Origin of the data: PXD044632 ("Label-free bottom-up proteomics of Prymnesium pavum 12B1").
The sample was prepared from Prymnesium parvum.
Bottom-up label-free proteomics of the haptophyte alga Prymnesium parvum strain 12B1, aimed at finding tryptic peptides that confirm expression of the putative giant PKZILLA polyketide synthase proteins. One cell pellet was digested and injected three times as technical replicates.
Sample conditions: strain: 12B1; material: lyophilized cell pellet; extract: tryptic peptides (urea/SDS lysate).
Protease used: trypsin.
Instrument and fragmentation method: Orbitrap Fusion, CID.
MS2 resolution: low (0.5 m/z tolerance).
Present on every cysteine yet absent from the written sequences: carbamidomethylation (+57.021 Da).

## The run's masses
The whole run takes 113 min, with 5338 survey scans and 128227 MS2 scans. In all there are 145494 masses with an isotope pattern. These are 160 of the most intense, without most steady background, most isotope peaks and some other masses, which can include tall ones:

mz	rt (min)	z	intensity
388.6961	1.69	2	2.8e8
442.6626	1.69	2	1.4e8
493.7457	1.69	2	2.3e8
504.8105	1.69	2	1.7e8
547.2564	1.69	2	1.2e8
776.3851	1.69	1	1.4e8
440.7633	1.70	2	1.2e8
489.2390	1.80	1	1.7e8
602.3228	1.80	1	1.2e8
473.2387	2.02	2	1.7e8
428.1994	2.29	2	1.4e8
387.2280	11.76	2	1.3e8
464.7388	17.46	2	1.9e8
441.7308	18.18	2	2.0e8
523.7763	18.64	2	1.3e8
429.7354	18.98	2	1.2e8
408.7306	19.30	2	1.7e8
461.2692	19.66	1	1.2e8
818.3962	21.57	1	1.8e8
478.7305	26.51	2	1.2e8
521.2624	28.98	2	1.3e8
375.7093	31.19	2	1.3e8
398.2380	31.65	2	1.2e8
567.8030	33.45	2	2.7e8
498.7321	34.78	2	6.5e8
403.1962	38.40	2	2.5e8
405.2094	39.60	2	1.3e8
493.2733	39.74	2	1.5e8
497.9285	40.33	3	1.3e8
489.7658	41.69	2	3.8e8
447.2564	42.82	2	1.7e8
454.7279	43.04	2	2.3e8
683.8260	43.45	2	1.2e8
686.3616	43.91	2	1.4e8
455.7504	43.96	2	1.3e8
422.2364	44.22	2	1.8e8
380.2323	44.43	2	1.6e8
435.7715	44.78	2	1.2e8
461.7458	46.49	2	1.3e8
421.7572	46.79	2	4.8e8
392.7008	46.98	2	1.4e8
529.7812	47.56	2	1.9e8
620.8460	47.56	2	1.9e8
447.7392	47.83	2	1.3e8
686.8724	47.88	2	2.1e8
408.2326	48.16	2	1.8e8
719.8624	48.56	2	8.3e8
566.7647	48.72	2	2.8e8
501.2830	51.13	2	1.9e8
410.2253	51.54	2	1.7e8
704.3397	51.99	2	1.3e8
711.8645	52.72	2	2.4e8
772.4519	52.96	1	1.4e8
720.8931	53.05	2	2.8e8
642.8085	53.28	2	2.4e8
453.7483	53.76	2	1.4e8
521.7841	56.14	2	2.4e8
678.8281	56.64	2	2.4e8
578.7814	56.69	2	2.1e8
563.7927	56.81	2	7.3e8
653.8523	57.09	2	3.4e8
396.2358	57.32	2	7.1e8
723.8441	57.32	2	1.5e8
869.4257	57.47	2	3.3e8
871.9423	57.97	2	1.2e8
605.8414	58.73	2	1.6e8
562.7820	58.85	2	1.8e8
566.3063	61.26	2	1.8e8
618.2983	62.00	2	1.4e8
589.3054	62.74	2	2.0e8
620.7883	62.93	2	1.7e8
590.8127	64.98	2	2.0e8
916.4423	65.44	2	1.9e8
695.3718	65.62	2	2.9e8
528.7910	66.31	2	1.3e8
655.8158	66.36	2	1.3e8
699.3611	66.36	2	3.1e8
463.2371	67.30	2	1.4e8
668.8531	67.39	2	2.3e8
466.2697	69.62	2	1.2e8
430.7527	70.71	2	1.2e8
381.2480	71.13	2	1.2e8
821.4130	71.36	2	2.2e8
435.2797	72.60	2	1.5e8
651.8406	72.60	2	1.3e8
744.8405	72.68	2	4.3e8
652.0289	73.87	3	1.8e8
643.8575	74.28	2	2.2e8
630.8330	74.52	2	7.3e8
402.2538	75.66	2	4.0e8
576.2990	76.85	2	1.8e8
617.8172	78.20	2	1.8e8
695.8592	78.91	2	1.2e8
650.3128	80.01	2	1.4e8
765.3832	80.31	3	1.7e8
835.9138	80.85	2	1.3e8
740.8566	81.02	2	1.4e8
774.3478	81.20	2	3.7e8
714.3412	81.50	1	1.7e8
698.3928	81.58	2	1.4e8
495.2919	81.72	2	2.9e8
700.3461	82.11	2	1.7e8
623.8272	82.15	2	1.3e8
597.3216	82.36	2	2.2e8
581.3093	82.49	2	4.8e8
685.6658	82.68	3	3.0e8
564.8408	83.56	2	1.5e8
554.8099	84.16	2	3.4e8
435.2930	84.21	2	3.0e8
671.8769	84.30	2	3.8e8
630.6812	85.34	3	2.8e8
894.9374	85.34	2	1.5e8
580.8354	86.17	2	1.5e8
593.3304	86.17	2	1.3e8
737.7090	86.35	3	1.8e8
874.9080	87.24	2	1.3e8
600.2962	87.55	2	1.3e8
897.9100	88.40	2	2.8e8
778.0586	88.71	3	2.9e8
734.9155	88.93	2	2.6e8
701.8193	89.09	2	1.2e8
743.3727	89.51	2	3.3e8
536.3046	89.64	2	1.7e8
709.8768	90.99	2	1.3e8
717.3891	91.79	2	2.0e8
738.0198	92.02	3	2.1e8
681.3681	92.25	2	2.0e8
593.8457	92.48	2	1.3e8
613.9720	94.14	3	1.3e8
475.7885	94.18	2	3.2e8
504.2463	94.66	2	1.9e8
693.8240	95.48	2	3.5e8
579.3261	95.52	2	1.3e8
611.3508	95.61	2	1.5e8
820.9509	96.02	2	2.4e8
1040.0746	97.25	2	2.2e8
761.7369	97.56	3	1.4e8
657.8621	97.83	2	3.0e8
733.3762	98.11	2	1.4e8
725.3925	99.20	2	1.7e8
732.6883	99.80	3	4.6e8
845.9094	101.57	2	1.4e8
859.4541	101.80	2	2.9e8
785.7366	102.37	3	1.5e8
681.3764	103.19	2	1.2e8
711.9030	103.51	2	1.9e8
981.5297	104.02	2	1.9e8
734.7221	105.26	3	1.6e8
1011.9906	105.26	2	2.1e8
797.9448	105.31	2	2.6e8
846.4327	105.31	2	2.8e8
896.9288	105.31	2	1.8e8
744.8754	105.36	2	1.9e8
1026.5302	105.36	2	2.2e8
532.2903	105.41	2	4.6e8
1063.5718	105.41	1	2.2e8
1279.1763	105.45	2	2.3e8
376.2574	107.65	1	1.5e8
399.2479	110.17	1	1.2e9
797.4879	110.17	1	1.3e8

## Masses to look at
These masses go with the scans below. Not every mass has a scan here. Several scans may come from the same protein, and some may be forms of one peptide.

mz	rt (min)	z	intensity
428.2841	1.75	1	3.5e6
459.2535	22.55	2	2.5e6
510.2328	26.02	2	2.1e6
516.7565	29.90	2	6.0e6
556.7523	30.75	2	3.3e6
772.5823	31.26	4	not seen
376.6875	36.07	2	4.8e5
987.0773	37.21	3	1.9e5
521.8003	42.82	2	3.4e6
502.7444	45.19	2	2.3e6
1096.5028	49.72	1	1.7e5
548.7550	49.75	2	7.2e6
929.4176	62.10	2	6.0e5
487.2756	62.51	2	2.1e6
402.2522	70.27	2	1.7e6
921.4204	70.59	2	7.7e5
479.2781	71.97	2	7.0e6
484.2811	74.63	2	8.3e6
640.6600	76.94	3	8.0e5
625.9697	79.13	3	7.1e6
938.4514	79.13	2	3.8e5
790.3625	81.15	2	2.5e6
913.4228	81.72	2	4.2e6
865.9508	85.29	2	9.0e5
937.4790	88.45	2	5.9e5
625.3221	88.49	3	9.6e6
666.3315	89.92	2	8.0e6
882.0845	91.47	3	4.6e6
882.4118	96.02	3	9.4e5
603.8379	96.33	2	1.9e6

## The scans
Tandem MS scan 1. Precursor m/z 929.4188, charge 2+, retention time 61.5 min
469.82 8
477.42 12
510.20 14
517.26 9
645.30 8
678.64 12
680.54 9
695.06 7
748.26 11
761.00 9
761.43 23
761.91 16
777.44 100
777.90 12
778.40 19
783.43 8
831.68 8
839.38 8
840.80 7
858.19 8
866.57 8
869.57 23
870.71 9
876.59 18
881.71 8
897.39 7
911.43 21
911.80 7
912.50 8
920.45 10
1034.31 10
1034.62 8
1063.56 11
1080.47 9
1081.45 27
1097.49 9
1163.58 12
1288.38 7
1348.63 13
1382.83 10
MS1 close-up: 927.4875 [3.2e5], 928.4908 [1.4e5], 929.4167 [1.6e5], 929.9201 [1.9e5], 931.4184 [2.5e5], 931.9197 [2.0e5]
Suggested sequence: LMSESM[+15.9949]ETGVPAVSM[+15.9949]TR
Conf.: 0.45
Runners-up: LM[+15.9949]SESMETGVPAVSM[+15.9949]TR [0.45]
Assignments, assuming the first:
ion	m/z
y7	777.44
b10	1081.45
y8	876.59
y4	510.20
b13	1348.63
y11	1163.58
precursor-H2O^2	920.45
y6	680.54
y10	1034.62
a8	897.39

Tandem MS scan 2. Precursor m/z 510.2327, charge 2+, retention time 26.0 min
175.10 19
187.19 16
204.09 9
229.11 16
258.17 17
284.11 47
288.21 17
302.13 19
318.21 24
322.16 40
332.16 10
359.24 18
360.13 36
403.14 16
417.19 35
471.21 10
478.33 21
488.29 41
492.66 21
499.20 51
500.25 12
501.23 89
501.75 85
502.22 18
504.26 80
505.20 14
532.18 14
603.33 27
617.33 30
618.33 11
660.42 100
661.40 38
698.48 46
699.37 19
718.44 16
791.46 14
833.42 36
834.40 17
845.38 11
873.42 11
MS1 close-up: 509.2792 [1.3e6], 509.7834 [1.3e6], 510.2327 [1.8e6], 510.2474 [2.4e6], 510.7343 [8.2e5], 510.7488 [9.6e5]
Suggested sequence: ADDTEEALR
Conf.: 0.99
Runners-up: none in contention
Assignments:
ion	m/z
precursor-H2O^2	501.23
b3-H2O	284.11
y4	488.29
y7	833.42
y7^2	417.19
y5	617.33
b3	302.13
y1	175.10
y3	359.24
y2	288.21
y7 iso1	834.40
b2	187.19
y6	718.44
b4	403.14
b5	532.18
b8	845.38
y5 iso1	618.33

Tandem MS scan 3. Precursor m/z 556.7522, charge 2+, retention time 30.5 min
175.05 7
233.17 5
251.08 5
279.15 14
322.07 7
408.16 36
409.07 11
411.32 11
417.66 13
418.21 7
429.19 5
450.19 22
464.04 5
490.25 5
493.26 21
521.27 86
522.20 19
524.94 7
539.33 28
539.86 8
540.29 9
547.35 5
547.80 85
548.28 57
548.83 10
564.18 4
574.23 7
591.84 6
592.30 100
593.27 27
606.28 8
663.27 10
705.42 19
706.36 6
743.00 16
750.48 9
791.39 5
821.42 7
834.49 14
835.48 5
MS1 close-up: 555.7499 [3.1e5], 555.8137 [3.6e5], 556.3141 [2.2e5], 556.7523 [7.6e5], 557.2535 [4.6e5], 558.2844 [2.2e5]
Suggested sequence: YDEIAAQM[+15.9949]R
Conf.: 0.99
Runners-up: none in contention
Assignments:
ion	m/z
y5	592.30
y4	521.27
precursor-H2O^2	547.80
b3	408.16
y5 iso1	593.27
y3	450.19
a4	493.26
y4 iso1	522.20
y6	705.42
b2	279.15
y7	834.49
y7^2	417.66
b3 iso1	409.07
b6	663.27
y2	322.07
b5-H2O	574.23
y1	175.05
y6 iso1	706.36
a2	251.08
b7	791.39
y7 iso1	835.48

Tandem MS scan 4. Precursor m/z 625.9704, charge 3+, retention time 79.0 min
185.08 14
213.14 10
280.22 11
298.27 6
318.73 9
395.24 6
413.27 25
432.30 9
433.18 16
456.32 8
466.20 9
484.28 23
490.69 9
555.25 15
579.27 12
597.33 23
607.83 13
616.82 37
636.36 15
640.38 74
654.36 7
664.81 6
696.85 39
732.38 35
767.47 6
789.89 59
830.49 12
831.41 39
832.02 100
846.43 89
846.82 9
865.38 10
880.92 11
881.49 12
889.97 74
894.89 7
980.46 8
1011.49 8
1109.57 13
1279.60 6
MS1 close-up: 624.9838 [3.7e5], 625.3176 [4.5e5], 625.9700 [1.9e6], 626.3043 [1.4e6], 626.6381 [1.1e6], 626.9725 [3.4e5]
Suggested sequence: PSLDAIGIEDNDGFKER
Conf.: 0.99
Runners-up: none in contention
Assignments:
ion	m/z
y15^2	846.43
y11^2	640.38
y16^2	889.97
y14^2	789.89
y12^2	696.85
y13^2	732.38
b4	413.27
b6	597.33
b5	484.28
y7^2	433.18
y5	636.36
y9^2	555.25
b2	185.08
y9	1109.57
y4	579.27
b3-H2O	280.22
y16-H2O^2	880.92
y7	865.38
b5-H2O	466.20
y5^2	318.73
y8^2	490.69
y3	432.30
y8	980.46
b10	1011.49
a5	456.32
b7	654.36
b8	767.47
b4-H2O	395.24
b3	298.27

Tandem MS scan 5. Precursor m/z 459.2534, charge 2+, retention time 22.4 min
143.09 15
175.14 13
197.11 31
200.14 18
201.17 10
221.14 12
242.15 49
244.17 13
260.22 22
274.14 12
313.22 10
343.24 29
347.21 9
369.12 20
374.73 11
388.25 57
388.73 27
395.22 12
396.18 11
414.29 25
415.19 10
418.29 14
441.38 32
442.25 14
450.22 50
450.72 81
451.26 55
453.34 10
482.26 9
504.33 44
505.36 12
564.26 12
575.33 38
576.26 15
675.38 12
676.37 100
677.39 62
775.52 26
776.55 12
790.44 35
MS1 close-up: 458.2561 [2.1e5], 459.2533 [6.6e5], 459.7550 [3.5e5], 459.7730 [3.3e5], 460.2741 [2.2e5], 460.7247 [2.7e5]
Suggested sequence: AAVTAETVR
Conf.: 0.99
Runners-up: none in contention
Assignments:
ion	m/z
y6	676.37
y7^2	388.25
precursor-H2O^2	450.22
b3	242.15
y4	504.33
y5	575.33
b4	343.24
y7	775.52
b5	414.29
b2	143.09
y5 iso1	576.26
y1	175.14
y4 iso1	505.36
y2	274.14
y7 iso1	776.55
b5 iso1	415.19

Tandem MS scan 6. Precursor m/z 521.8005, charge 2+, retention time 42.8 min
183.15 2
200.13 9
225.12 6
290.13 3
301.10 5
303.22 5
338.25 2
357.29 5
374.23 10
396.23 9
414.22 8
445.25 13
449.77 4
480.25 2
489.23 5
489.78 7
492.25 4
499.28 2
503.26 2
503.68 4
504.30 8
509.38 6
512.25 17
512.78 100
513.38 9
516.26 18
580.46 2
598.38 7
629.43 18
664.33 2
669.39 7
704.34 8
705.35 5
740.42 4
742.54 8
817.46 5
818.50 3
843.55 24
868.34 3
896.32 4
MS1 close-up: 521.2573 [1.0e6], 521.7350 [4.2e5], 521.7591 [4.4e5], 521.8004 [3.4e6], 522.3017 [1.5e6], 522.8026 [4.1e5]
Suggested sequence: AQTILAAAQR
Conf.: 0.99
Runners-up: none in contention
Assignments:
ion	m/z
precursor-H2O^2	512.78
y8	843.55
y6	629.43
y5	516.26
y4	445.25
y3	374.23
b4-H2O	396.23
b2	200.13
b4	414.22
y7	742.54
b6	598.38
b7	669.39
b5-H2O	509.38
b3	301.10
y2	303.22
y3-NH3	357.29
b8	740.42
b2-NH3	183.15
b6-H2O	580.46

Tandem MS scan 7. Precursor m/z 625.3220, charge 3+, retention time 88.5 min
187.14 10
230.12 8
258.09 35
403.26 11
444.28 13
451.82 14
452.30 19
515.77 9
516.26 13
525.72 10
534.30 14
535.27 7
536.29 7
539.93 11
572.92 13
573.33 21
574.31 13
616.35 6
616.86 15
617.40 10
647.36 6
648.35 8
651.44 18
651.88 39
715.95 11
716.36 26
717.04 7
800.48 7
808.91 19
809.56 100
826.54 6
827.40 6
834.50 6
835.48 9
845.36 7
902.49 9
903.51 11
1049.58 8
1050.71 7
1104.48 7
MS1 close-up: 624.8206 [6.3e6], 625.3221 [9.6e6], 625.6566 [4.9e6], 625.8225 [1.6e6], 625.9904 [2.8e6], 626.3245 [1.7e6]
Suggested sequence: AWWEGTIKPQMTAGGLK
Conf.: 0.90
Runners-up: none in contention
Assignments:
ion	m/z
b2	258.09
y14^2	716.36
b4	573.33
y15^2	808.91
y13^2	651.44
y9^2	451.82
b3	444.28
y10^2	516.26
y8^2	403.26
y15^3	539.93
y9	902.49
a2	230.12
b7-NH3	827.40
b7-H2O	826.54

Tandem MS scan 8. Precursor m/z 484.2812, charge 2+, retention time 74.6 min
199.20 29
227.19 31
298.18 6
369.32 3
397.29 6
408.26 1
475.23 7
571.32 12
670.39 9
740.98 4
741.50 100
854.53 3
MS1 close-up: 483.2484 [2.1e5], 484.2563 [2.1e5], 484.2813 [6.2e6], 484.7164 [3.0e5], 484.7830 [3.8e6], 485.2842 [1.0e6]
Suggested sequence: IIAVYNFK
Conf.: 0.99
Runners-up: none in contention
Assignments:
ion	m/z
y6	741.50
b2	227.19
a2	199.20
y4	571.32
y5	670.39
precursor-H2O^2	475.23
b4	397.29
b3	298.18
y7	854.53
a4	369.32
y3	408.26

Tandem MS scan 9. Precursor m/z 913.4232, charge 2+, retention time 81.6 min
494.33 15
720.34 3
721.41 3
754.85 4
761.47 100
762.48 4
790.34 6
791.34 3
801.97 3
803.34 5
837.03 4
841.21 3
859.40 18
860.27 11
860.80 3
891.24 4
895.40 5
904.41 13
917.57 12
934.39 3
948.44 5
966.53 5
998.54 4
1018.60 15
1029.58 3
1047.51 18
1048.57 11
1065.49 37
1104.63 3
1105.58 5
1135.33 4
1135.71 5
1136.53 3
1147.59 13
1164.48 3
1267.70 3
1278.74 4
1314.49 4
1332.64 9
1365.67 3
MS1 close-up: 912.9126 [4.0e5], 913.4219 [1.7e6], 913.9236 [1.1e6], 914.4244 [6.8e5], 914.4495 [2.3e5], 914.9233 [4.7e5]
Suggested sequence: LMSESMETGVPAVSMTR
Conf.: 0.99
Runners-up: none in contention
Assignments:
ion	m/z
y7	761.47
b10	1065.49
b10-H2O	1047.51
y10	1018.60
y4	494.33
precursor-H2O^2	904.41
y11	1147.59
y9	917.57
b10-H2O iso1	1048.57
b13	1332.64
b7-H2O	790.34
b9-H2O	948.44
b9	966.53
y12	1278.74
y7 iso1	762.48
b7-H2O iso1	791.34
y13	1365.67

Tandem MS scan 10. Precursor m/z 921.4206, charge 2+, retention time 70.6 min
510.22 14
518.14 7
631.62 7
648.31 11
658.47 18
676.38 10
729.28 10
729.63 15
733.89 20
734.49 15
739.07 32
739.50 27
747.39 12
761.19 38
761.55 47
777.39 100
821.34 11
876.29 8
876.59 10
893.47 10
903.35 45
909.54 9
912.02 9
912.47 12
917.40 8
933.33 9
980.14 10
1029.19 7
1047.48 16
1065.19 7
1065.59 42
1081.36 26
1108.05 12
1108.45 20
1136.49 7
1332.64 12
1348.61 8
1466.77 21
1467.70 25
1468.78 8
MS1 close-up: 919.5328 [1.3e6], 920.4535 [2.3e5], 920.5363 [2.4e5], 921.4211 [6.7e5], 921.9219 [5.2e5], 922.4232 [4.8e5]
Against scan 9, the neutral mass is about 15.99 Da heavier. Recurring here: scan 9's b10 and b13. Moved by the same mass: scan 9's y4 to 510.22, y7 to 777.39, y9 to 933.33.
Suggested sequence: LMSESMETGVPAVSM[+15.9949]TR
Conf.: 0.90
Runners-up: none in contention
Assignments:
ion	m/z
y7	777.39
b10	1065.59
b10-H2O	1047.48
y4	510.22
precursor-H2O^2	912.47
b13	1332.64
y8	876.59
b8	909.54
y9	933.33
y10^2	518.14

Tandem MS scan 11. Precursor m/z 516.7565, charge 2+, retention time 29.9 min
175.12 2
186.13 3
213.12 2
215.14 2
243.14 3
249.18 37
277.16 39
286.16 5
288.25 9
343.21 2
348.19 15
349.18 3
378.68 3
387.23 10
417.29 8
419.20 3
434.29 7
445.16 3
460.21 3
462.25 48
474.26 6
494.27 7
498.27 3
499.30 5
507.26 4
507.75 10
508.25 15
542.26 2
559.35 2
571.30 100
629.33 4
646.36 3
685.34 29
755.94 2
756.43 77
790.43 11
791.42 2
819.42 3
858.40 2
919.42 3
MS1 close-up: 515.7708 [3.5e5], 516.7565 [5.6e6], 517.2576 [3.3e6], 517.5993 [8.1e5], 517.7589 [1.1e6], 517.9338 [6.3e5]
Suggested sequence: LYANPSPDR
Conf.: 0.99
Runners-up: none in contention
Assignments:
ion	m/z
y5	571.30
y7	756.43
b4	462.25
b2	277.16
a2	249.18
y6	685.34
b3	348.19
y3	387.23
precursor-H2O^2	507.75
a4	434.29
y4	474.26
y5^2	286.16
b6-NH3	629.33
y8	919.42
b4-NH3	445.16
y8^2	460.21
b6	646.36
y7^2	378.68
b5	559.35
y6^2	343.21
y1	175.12
b5-NH3	542.26
b8	858.40

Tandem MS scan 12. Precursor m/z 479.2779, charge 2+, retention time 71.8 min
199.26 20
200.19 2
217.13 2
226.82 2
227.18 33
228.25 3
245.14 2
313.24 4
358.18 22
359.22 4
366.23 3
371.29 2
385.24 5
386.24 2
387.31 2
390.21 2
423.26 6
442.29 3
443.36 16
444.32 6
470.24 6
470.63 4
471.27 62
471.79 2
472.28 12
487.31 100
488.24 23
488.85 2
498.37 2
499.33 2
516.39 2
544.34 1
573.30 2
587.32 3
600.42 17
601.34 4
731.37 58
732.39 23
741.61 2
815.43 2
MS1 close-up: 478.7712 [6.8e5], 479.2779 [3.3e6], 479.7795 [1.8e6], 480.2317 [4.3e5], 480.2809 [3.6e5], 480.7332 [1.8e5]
Suggested sequence: LLMIPGSAR
Conf.: 0.95
Runners-up: none in contention
Assignments:
ion	m/z
y5	487.31
b4	471.27
y7	731.37
b2	227.18
y7 iso1	732.39
y5 iso1	488.24
b3	358.18
a2	199.26
y6	600.42
a4	443.36
y6 iso1	601.34
b3 iso1	359.22
y7^2	366.23

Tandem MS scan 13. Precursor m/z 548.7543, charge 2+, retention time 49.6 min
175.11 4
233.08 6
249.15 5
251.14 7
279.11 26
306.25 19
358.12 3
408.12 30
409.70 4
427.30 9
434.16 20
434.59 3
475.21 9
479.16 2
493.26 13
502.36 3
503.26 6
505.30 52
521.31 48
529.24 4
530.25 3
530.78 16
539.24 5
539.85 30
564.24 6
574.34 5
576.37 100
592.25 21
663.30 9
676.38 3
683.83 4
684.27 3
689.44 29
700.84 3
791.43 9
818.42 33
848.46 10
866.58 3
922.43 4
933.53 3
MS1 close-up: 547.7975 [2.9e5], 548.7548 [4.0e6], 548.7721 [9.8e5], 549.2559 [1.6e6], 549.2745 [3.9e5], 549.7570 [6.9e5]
Relative to scan 3, the neutral mass is about 16.00 Da lighter. Shared peaks include scan 3's b2, b3, b6, b7 and y1. Shifted by that mass: that scan's y2 to 306.25, y3 to 434.16, y4 to 505.30, y5 to 576.37, y6 to 689.44.
Suggested sequence: YDEIAAQMR
Conf.: 0.99
Runners-up: none in contention
Assignments:
ion	m/z
y5	576.37
y4	505.30
b4	521.31
y7	818.42
b3	408.12
precursor-H2O^2	539.85
y6	689.44
b2	279.11
b5	592.25
y3	434.16
y2	306.25
a4	493.26
b6	663.30
b7	791.43
a2	251.14
b4-H2O	503.26
a5	564.24
b5-H2O	574.34
y1	175.11
y7^2	409.70
b8	922.43
y8	933.53

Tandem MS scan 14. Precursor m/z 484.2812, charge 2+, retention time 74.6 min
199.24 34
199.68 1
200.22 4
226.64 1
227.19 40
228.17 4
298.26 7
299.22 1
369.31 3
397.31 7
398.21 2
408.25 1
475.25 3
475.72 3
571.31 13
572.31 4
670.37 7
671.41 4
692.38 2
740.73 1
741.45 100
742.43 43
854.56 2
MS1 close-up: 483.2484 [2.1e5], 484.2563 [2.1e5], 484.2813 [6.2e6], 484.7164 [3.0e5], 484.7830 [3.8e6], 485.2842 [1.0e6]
The same precursor as scan 8 and at about the same time. Recurring here: scan 8's b2, b3, b4, y3, y4, y5 and y6.
Suggested sequence: IIAVYNFK
Conf.: 0.99
Runners-up: none in contention
Assignments:
ion	m/z
y6	741.45
y6 iso1	742.43
b2	227.19
a2	199.24
y4	571.31
y5	670.37
b3	298.26
b4	397.31
y4 iso1	572.31
y5 iso1	671.41
a4	369.31
precursor-H2O^2	475.25
b4 iso1	398.21
y3	408.25

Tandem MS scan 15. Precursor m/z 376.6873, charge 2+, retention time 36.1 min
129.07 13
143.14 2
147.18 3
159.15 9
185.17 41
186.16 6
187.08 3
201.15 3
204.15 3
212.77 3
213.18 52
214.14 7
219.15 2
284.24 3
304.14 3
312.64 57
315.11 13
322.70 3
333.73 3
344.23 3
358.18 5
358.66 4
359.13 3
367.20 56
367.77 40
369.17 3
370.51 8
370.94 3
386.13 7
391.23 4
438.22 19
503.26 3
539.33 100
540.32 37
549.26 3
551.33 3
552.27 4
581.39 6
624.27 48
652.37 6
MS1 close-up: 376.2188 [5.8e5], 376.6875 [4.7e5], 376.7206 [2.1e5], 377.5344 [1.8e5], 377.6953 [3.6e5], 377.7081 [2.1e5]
Suggested sequence: GAWAYGK
Conf.: 0.99
Runners-up: none in contention
Assignments:
ion	m/z
y5^2	312.64
y3	367.20
y5	624.27
precursor-H2O^2	367.77
y4	438.22
b2	129.07
b3	315.11
imm(W)	159.15
b4	386.13
a4	358.18
b5	549.26
y1	147.18
y2	204.15

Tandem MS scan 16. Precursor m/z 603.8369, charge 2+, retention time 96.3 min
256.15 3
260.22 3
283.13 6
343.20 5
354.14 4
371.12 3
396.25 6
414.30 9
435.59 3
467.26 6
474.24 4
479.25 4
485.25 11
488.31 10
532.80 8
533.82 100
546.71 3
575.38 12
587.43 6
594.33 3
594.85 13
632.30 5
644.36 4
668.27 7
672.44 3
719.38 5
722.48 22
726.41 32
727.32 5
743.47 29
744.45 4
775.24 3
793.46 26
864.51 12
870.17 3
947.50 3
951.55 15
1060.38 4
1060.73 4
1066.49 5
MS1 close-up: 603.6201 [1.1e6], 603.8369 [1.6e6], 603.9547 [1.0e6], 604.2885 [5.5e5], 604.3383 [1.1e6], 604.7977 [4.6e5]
Suggested sequence: AALSAAFSDIIK
Conf.: 0.99
Runners-up: none in contention
Assignments:
ion	m/z
y7	793.46
y6	722.48
y9	951.55
precursor-H2O^2	594.85
y8	864.51
y5	575.38
b6	485.25
y4	488.31
b5	414.30
y10^2	532.80
b5-H2O	396.25
b6-H2O	467.26
b8	719.38
b7	632.30
b4	343.20
b11	1060.73
b10	947.50
b3	256.15
y2	260.22

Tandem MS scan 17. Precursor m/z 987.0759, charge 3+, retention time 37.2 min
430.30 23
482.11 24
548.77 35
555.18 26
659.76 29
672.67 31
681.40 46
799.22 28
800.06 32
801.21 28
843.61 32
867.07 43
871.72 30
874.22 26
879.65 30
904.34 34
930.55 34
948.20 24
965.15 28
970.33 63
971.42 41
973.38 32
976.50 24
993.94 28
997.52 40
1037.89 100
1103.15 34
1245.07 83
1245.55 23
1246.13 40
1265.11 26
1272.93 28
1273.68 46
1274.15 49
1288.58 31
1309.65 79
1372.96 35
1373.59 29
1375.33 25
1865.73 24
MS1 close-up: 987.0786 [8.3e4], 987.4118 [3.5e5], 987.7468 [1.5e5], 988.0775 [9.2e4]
Suggested sequence: GSAEAGPSTEPDDKCDGGMTEADHGTPAAK
Conf.: 0.60
Runners-up: none in contention
Assignments:
ion	m/z
b21-H2O^2	1037.89
y7	681.40
y27^2	1372.96
b20-H2O^2	973.38
y19^3	659.76
y25^2	1272.93

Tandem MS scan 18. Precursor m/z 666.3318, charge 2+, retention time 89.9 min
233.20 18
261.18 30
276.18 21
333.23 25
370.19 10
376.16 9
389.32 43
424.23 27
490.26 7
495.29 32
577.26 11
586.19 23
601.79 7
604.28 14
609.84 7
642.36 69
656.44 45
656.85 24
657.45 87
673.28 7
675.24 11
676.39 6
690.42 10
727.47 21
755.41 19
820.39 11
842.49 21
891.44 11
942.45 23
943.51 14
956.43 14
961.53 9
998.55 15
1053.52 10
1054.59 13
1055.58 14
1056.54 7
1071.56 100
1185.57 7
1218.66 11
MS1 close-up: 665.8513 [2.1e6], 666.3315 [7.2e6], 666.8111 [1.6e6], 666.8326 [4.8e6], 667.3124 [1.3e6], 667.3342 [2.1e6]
Suggested sequence: IFDNSIFAYNK
Conf.: 0.99
Runners-up: none in contention
Assignments:
ion	m/z
y9	1071.56
precursor-H2O^2	657.45
y5	642.36
y4	495.29
y2 or b2	261.18
y3	424.23
y7	842.49
y6	755.41
a2	233.20
y8	956.43
b9-NH3 or y9-NH3	1054.59
b5	577.26
b7-NH3	820.39
b8-NH3	891.44
y10	1218.66
b6	690.42
b9-H2O or y9-H2O	1053.52
b3	376.16
b4	490.26
y10^2	609.84
b6-NH3	673.28
b10	1185.57

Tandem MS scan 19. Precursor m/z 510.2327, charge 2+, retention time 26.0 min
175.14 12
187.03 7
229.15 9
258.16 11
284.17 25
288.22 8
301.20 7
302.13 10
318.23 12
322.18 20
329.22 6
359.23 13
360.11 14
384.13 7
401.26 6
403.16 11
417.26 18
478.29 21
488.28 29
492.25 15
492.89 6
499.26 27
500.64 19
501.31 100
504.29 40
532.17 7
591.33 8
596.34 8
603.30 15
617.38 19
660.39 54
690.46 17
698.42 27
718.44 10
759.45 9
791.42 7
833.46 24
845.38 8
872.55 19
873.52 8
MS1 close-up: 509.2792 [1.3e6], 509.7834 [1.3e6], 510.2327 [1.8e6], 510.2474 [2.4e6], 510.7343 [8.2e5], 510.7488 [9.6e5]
Same precursor as scan 2 and at about the same time. The peaks in common include scan 2's y1, y2, y3, y4, y5, y6, y7 and y7^2.
Suggested sequence: ADDTEEALR
Conf.: 0.99
Runners-up: none in contention
Assignments:
ion	m/z
precursor-H2O^2	501.31
y4	488.28
b3-H2O	284.17
y7	833.46
y5	617.38
y7^2	417.26
y3	359.23
y1	175.14
b4	403.16
y6	718.44
b3	302.13
y2	288.22
b8	845.38
b5	532.17
b2	187.03

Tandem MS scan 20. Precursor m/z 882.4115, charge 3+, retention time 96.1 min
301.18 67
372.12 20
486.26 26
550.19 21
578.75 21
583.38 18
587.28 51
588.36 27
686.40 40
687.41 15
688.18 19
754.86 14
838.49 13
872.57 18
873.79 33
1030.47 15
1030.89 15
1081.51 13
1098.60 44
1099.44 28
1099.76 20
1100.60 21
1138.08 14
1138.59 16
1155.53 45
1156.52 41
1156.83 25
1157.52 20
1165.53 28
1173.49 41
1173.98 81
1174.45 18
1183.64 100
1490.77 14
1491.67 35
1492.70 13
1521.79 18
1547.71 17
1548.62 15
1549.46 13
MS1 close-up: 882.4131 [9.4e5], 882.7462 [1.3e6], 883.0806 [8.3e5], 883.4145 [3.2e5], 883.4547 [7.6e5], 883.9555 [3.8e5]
Suggested sequence: SGN[+0.9840]GLLKDPEEDSFGPEWVTNAPGK
Conf.: 0.50
Runners-up: none in contention
Assignments:
ion	m/z
y3	301.18
y6	587.28
y11	1155.53
y10	1098.60
b22^2	1173.49
y11 iso1	1156.52
y7	686.40
y10 iso1	1099.44
y21^2	1165.53
y5	486.26
y11^2	578.75
y4	372.12
y8	872.57
b15	1547.71
y11-NH3	1138.59
y7 iso1	687.41
b15 iso1	1548.62
b19^2	1030.47
b14	1490.77
y10-NH3	1081.51

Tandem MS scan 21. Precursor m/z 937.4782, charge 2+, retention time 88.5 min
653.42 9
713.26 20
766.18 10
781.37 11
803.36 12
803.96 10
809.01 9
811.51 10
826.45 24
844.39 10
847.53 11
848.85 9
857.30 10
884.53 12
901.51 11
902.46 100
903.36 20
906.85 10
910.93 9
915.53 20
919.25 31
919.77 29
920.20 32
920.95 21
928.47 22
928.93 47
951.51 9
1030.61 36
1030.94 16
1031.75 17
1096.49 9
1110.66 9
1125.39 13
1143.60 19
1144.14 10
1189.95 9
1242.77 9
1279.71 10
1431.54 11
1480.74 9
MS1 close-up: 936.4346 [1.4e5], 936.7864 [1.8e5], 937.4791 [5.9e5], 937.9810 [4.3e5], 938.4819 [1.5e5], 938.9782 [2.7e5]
Suggested sequence: AWWEGTIKPQMTAGGLK
Conf.: 0.90
Runners-up: none in contention
Assignments:
ion	m/z
y9	902.46
precursor-H2O^2	928.93
y10	1030.61
b7-H2O	826.45
b6-H2O	713.26
y9 iso1	903.36
y11	1143.60
y9-H2O	884.53
b7	844.39
y15^2	809.01

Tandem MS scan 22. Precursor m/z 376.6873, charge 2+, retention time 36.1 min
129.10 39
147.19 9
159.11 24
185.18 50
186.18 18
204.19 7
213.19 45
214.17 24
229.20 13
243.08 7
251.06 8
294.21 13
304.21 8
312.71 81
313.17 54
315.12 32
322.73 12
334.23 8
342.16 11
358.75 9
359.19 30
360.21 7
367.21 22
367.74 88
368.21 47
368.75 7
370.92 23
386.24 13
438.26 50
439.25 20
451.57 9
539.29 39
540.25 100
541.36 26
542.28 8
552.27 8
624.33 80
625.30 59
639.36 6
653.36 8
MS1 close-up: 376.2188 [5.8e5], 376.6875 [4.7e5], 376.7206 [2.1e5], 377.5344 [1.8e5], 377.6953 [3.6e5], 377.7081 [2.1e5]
The same precursor as scan 15 and at about the same time. Recurring here: scan 15's b3, b4, y1, y2, y3, y4, y5 and y5^2.
Suggested sequence: GAWAYGK
Conf.: 0.99
Runners-up: none in contention
Assignments:
ion	m/z
precursor-H2O^2	367.74
y5^2	312.71
y5	624.33
y4	438.26
b2	129.10
b3	315.12
imm(W)	159.11
y3	367.21
y4 iso1	439.25
b4	386.24
y1	147.19
y2	204.19

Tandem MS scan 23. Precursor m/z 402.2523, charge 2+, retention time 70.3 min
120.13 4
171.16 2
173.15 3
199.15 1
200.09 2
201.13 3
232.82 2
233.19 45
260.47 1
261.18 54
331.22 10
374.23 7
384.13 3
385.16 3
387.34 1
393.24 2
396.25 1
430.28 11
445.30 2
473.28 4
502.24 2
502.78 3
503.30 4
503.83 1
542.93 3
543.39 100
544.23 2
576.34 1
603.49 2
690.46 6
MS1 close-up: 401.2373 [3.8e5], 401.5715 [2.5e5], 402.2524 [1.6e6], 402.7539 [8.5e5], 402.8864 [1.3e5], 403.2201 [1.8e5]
Suggested sequence: LFLVPSK
Conf.: 0.99
Runners-up: none in contention
Assignments:
ion	m/z
y5	543.39
b2	261.18
a2	233.19
y4	430.28
y3	331.22
b3	374.23
y6	690.46
imm(F)	120.13
b4	473.28
precursor-H2O^2	393.24
y5 iso1	544.23

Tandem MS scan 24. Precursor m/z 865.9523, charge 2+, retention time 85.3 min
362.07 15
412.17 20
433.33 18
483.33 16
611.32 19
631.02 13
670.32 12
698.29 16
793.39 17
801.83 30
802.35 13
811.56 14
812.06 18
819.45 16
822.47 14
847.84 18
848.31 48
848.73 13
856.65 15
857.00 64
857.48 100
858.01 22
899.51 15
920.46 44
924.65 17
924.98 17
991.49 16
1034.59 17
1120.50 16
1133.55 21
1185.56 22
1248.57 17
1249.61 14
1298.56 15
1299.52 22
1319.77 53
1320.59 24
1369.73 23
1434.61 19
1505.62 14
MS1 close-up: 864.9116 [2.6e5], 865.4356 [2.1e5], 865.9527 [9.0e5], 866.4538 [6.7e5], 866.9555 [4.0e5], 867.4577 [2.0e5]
Suggested sequence: KPADAQSLTSWLASQK
Conf.: 0.99
Runners-up: none in contention
Assignments:
ion	m/z
precursor-H2O^2	857.00
y12	1319.77
y8	920.46
y15^2	801.83
y12 iso1	1320.59
b13	1369.73
b11	1185.56
b4	412.17
b6	611.32
y13	1434.61
y4	433.33
y11	1248.57
b5	483.33
y10	1120.50
y7	819.45
b7	698.29
b12	1298.56
y3	362.07
b8	811.56
y11 iso1	1249.61
y14	1505.62
a7	670.32

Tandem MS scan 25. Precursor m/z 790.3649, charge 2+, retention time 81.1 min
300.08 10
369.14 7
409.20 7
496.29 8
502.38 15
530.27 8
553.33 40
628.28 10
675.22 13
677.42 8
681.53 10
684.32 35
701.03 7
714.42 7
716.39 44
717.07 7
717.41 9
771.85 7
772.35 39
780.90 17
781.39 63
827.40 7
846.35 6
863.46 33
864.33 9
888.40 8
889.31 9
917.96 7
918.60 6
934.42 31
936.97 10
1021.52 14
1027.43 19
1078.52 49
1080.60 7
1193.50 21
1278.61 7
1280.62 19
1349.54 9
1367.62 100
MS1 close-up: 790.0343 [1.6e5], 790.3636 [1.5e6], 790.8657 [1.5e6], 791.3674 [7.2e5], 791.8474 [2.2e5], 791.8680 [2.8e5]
Suggested sequence: VISSDGSAFYGSFDK
Conf.: 0.99
Runners-up: none in contention
Assignments:
ion	m/z
y13	1367.62
precursor-H2O^2	781.39
y10	1078.52
y6	716.39
y5	553.33
y13^2	684.32
y7	863.46
y8	934.42
y11	1193.50
b10	1027.43
y12	1280.62
b5	502.38
y9	1021.52
b3	300.08
b7-H2O	628.28
y7 iso1	864.33
y13-H2O	1349.54
b8	717.41
y4	496.29
y3	409.20
b4-H2O	369.14

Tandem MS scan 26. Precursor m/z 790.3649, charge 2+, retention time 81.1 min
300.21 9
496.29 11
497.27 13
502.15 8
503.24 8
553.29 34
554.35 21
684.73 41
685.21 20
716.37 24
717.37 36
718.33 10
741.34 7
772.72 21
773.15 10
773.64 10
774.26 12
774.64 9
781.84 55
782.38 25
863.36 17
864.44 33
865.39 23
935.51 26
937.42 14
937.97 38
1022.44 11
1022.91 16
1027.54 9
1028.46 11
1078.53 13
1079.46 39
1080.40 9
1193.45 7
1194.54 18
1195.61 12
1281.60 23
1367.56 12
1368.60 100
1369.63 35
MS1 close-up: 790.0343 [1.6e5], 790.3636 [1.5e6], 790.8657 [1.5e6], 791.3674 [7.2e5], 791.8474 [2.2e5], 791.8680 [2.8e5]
The same precursor as scan 25 and at about the same time. Recurring here: scan 25's y4, y5, y6, y7, y10, y11, y13 and y13^2.
Suggested sequence: VISSDGSAFYGSFDK
Conf.: 0.99
Runners-up: none in contention
Assignments:
ion	m/z
y13^2	684.73
b8	717.37
y5	553.29
b9	864.44
y6	716.37
b9 iso1	865.39
y7	863.36
y10	1078.53
y13	1367.56
y4	496.29
b8 iso1	718.33
b3	300.21
b10	1027.54
b5	502.15
y11	1193.45

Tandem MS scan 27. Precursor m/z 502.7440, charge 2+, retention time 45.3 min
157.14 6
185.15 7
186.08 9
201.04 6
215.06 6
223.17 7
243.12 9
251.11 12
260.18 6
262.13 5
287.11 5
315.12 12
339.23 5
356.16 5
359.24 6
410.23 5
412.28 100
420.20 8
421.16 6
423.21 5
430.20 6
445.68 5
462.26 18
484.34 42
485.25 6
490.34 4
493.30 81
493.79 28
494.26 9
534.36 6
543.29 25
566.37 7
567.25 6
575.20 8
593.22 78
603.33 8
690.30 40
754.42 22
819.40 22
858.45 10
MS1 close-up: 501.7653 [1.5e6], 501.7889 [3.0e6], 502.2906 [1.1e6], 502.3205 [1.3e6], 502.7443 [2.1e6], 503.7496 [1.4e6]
Suggested sequence: GGAEFMPPAK
Conf.: 0.99
Runners-up: none in contention
Assignments:
ion	m/z
y4	412.28
precursor-H2O^2	493.30
b6	593.22
y6 or b7	690.30
y5	543.29
y7	819.40
b5	462.26
b4 or y3	315.12
b9	858.45
b3	186.08
b6-H2O	575.20
y2-NH3	201.04
a4	287.11
y8^2	445.68
y7^2	410.23

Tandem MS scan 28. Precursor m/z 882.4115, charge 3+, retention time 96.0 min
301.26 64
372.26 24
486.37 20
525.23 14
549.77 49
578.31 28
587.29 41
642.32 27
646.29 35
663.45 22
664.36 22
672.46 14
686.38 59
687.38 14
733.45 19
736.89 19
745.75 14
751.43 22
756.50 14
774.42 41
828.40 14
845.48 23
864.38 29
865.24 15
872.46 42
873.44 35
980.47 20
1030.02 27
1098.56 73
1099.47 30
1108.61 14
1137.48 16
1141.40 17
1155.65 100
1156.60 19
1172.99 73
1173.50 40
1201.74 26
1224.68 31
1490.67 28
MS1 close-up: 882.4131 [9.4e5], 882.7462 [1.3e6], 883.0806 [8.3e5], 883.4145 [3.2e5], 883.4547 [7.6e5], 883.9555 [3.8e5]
Suggested sequence: SGN[+0.9840]GLLKDPEEDSFGPEWVTNAPGK
Conf.: 0.80
Runners-up: none in contention
Assignments:
ion	m/z
y11	1155.65
y10	1098.56
b22^2	1172.99
y3	301.26
y7	686.38
y10^2	549.77
y8	872.46
b15^2	774.42
y6	587.29
y10 iso1	1099.47
b14	1490.67
y11^2	578.31
b19^2	1030.02
y4	372.26
b13-H2O^2	663.45
y5	486.37
b18^2	980.47
b14-H2O^2	736.89
y11 iso1	1156.60
b11	1141.40
b21^2	1137.48
b6-H2O	525.23
y7 iso1	687.38
b14^2	745.75
y20^2	1108.61
b13^2	672.46

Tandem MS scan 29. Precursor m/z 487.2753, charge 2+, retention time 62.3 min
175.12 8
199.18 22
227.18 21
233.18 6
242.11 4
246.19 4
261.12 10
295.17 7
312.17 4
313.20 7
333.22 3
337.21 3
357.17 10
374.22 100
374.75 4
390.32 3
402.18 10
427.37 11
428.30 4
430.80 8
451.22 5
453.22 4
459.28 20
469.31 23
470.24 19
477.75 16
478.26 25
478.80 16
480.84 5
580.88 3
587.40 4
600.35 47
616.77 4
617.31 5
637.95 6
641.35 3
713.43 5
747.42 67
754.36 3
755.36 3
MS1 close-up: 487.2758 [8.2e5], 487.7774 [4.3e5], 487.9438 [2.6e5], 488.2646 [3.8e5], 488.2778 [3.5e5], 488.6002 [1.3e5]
Relative to scan 12, the neutral mass is about 15.99 Da heavier. Recurring here: that scan's b2 and y6. Shifted by that mass: scan 12's b3 to 374.22, y7 to 747.42.
Suggested sequence: LLM[+15.9949]IPGSAR
Conf.: 0.99
Runners-up: none in contention
Assignments:
ion	m/z
b3	374.22
y7	747.42
y6	600.35
precursor-H2O^2	478.26
b4-H2O	469.31
a2	199.18
b2	227.18
a4	459.28
b3-NH3	357.17
y8^2	430.80
y1	175.12
y2	246.19
y4	390.32
y3	333.22
b6	641.35

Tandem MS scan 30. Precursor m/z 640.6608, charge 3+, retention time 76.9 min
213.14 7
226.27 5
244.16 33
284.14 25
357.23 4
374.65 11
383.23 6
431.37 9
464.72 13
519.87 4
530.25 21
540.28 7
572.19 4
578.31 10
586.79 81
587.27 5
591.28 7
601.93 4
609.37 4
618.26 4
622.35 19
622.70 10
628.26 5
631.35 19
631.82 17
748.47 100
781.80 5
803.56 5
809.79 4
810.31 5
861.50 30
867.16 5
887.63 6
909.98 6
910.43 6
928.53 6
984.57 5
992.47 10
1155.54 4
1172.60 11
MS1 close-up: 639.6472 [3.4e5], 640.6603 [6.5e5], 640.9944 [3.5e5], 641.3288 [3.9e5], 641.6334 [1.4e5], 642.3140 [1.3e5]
Suggested sequence: TGRPAGPGAYMLPNGSFVK
Conf.: 0.90
Runners-up: none in contention
Assignments:
ion	m/z
y7	748.47
b12^2	586.79
y8	861.50
b11^2	530.25
b10^2	464.72
b12	1172.60
y9	992.47
y8^2	431.37
b6	540.28
b18^2	887.63
b10	928.53
y18^2	909.98
b9^2	383.23
y16^2	803.56
a7	609.37

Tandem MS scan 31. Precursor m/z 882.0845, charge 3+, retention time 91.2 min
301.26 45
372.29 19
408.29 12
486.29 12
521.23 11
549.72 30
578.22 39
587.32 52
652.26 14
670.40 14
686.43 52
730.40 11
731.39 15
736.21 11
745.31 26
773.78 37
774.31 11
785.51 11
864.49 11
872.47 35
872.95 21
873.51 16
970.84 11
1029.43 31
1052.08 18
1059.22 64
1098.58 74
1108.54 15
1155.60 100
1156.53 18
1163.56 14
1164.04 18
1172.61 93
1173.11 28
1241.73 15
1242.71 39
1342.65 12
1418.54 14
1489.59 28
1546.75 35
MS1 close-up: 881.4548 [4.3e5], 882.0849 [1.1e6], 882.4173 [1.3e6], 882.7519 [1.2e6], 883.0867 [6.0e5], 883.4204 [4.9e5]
Suggested sequence: SGNGLLKDPEEDSFGPEWVTNAPGK
Conf.: 0.99
Runners-up: none in contention
Assignments:
ion	m/z
y11	1155.60
b22^2	1172.61
y10	1098.58
y6	587.32
y7	686.43
y3	301.26
b15^2	773.78
y8	872.47
b15	1546.75
b19^2	1029.43
y10^2	549.72
b14	1489.59
b14^2	745.31
y16-H2O^2	872.95
y4	372.29
y11 iso1	1156.53
y19^2	1052.08
y23-H2O^2	1241.73
y20^2	1108.54
b22-H2O^2	1163.56
b7	670.40
y12^2	652.26
b13	1342.65
y5	486.29
b8	785.51
b9-H2O	864.49

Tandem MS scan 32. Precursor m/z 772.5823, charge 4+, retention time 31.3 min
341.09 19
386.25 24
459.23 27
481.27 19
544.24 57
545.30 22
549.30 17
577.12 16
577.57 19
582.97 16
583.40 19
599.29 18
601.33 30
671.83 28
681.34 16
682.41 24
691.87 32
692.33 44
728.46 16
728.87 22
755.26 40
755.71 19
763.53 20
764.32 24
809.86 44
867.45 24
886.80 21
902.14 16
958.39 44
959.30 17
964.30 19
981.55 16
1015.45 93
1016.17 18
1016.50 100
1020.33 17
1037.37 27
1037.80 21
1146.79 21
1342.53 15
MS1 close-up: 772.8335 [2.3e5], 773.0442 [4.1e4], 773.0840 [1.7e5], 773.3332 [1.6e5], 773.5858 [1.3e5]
Suggested sequence: KGSAEAGPSTEPDDKCDGGMTEADHGTPAAK
Conf.: 0.90
Runners-up: none in contention
Assignments:
ion	m/z
b11	1015.45
b6 or y6	544.24
y20^3	691.87
b7	601.33
b14^2 or y14^2	671.83
y20^2 or b21-H2O^2	1037.37
y4	386.25
y9	867.45
b23^2	1146.79
y11^2	549.30
y7	681.34
y17^3 or b17^3	582.97
b18^2	902.14
y14 or b14	1342.53

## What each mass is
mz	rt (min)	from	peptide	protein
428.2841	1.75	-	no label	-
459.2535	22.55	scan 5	AAVTAETVR	Tryptophan--tRNA ligase, cytoplasmic (A0AB34KAF0)
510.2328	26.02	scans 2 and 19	ADDTEEALR	Adenylate kinase (A0AB34KAV7)
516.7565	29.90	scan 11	LYANPSPDR	AAA domain-containing protein (A0AB34JVR8)
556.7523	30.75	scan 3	YDEIAAQM[+15.9949]R	AAA domain-containing protein (A0AB34JVR8)
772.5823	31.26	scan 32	KGSAEAGPSTEPDDKCDGGMTEADHGTPAAK	AAA domain-containing protein (A0AB34JVR8)
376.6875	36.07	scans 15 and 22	GAWAYGK	Adenylate kinase (A0AB34KAV7)
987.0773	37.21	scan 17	GSAEAGPSTEPDDKCDGGMTEADHGTPAAK (uncertain)	AAA domain-containing protein (A0AB34JVR8), if the peptide is right
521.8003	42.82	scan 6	AQTILAAAQR	Adenylate kinase (A0AB34KAV7)
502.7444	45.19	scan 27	GGAEFMPPAK	AAA domain-containing protein (A0AB34JVR8)
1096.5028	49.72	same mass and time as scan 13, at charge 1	YDEIAAQMR	AAA domain-containing protein (A0AB34JVR8)
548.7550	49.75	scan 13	YDEIAAQMR	AAA domain-containing protein (A0AB34JVR8)
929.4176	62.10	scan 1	LMSESM[+15.9949]ETGVPAVSM[+15.9949]TR (site uncertain)	AAA domain-containing protein (A0AB34JVR8)
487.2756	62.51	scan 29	LLM[+15.9949]IPGSAR	AAA domain-containing protein (A0AB34JVR8)
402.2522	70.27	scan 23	LFLVPSK	Adenylate kinase (A0AB34KAV7)
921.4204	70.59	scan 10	LMSESMETGVPAVSM[+15.9949]TR	AAA domain-containing protein (A0AB34JVR8)
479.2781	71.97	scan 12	LLMIPGSAR	AAA domain-containing protein (A0AB34JVR8)
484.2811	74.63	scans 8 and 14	IIAVYNFK	AAA domain-containing protein (A0AB34JVR8)
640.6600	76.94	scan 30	TGRPAGPGAYMLPNGSFVK	Adenylate kinase (A0AB34KAV7)
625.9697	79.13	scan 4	PSLDAIGIEDNDGFKER	AAA domain-containing protein (A0AB34JVR8)
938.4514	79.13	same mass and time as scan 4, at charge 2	PSLDAIGIEDNDGFKER	AAA domain-containing protein (A0AB34JVR8)
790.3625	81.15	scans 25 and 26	VISSDGSAFYGSFDK	Adenylate kinase (A0AB34KAV7)
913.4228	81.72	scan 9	LMSESMETGVPAVSMTR	AAA domain-containing protein (A0AB34JVR8)
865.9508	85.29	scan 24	KPADAQSLTSWLASQK	AAA domain-containing protein (A0AB34JVR8)
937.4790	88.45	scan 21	AWWEGTIKPQMTAGGLK	AAA domain-containing protein (A0AB34JVR8)
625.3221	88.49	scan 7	AWWEGTIKPQMTAGGLK	AAA domain-containing protein (A0AB34JVR8)
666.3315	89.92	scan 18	IFDNSIFAYNK	AAA domain-containing protein (A0AB34JVR8)
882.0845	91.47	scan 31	SGNGLLKDPEEDSFGPEWVTNAPGK	AAA domain-containing protein (A0AB34JVR8)
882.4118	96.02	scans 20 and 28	SGN[+0.9840]GLLKDPEEDSFGPEWVTNAPGK (uncertain)	AAA domain-containing protein (A0AB34JVR8), if the peptide is right
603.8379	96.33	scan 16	AALSAAFSDIIK	Adenylate kinase (A0AB34KAV7)

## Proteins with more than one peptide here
- Scans 1, 3, 4, 7, 8, 9, 10, 11, 12, 13, 14, 18, 21, 24, 27, 29, 31 and 32: 12 peptides of AAA domain-containing protein (AB1Y20_020639, A0AB34JVR8). These scans cover residues 2-27, 37-52, 56-63, 148-158, 173-182, 195-203, 304-312, 342-397 and 445-478 of its 511 residues. Scans 17, 20 and 28 may belong here too.
- Scans 2, 6, 15, 16, 19, 22, 23, 25, 26 and 30: 7 peptides of Adenylate kinase (AB1Y20_001251, A0AB34KAV7). These scans cover residues 6-15, 235-241, 294-327, 478-484, 535-543 and 554-565 of its 586 residues.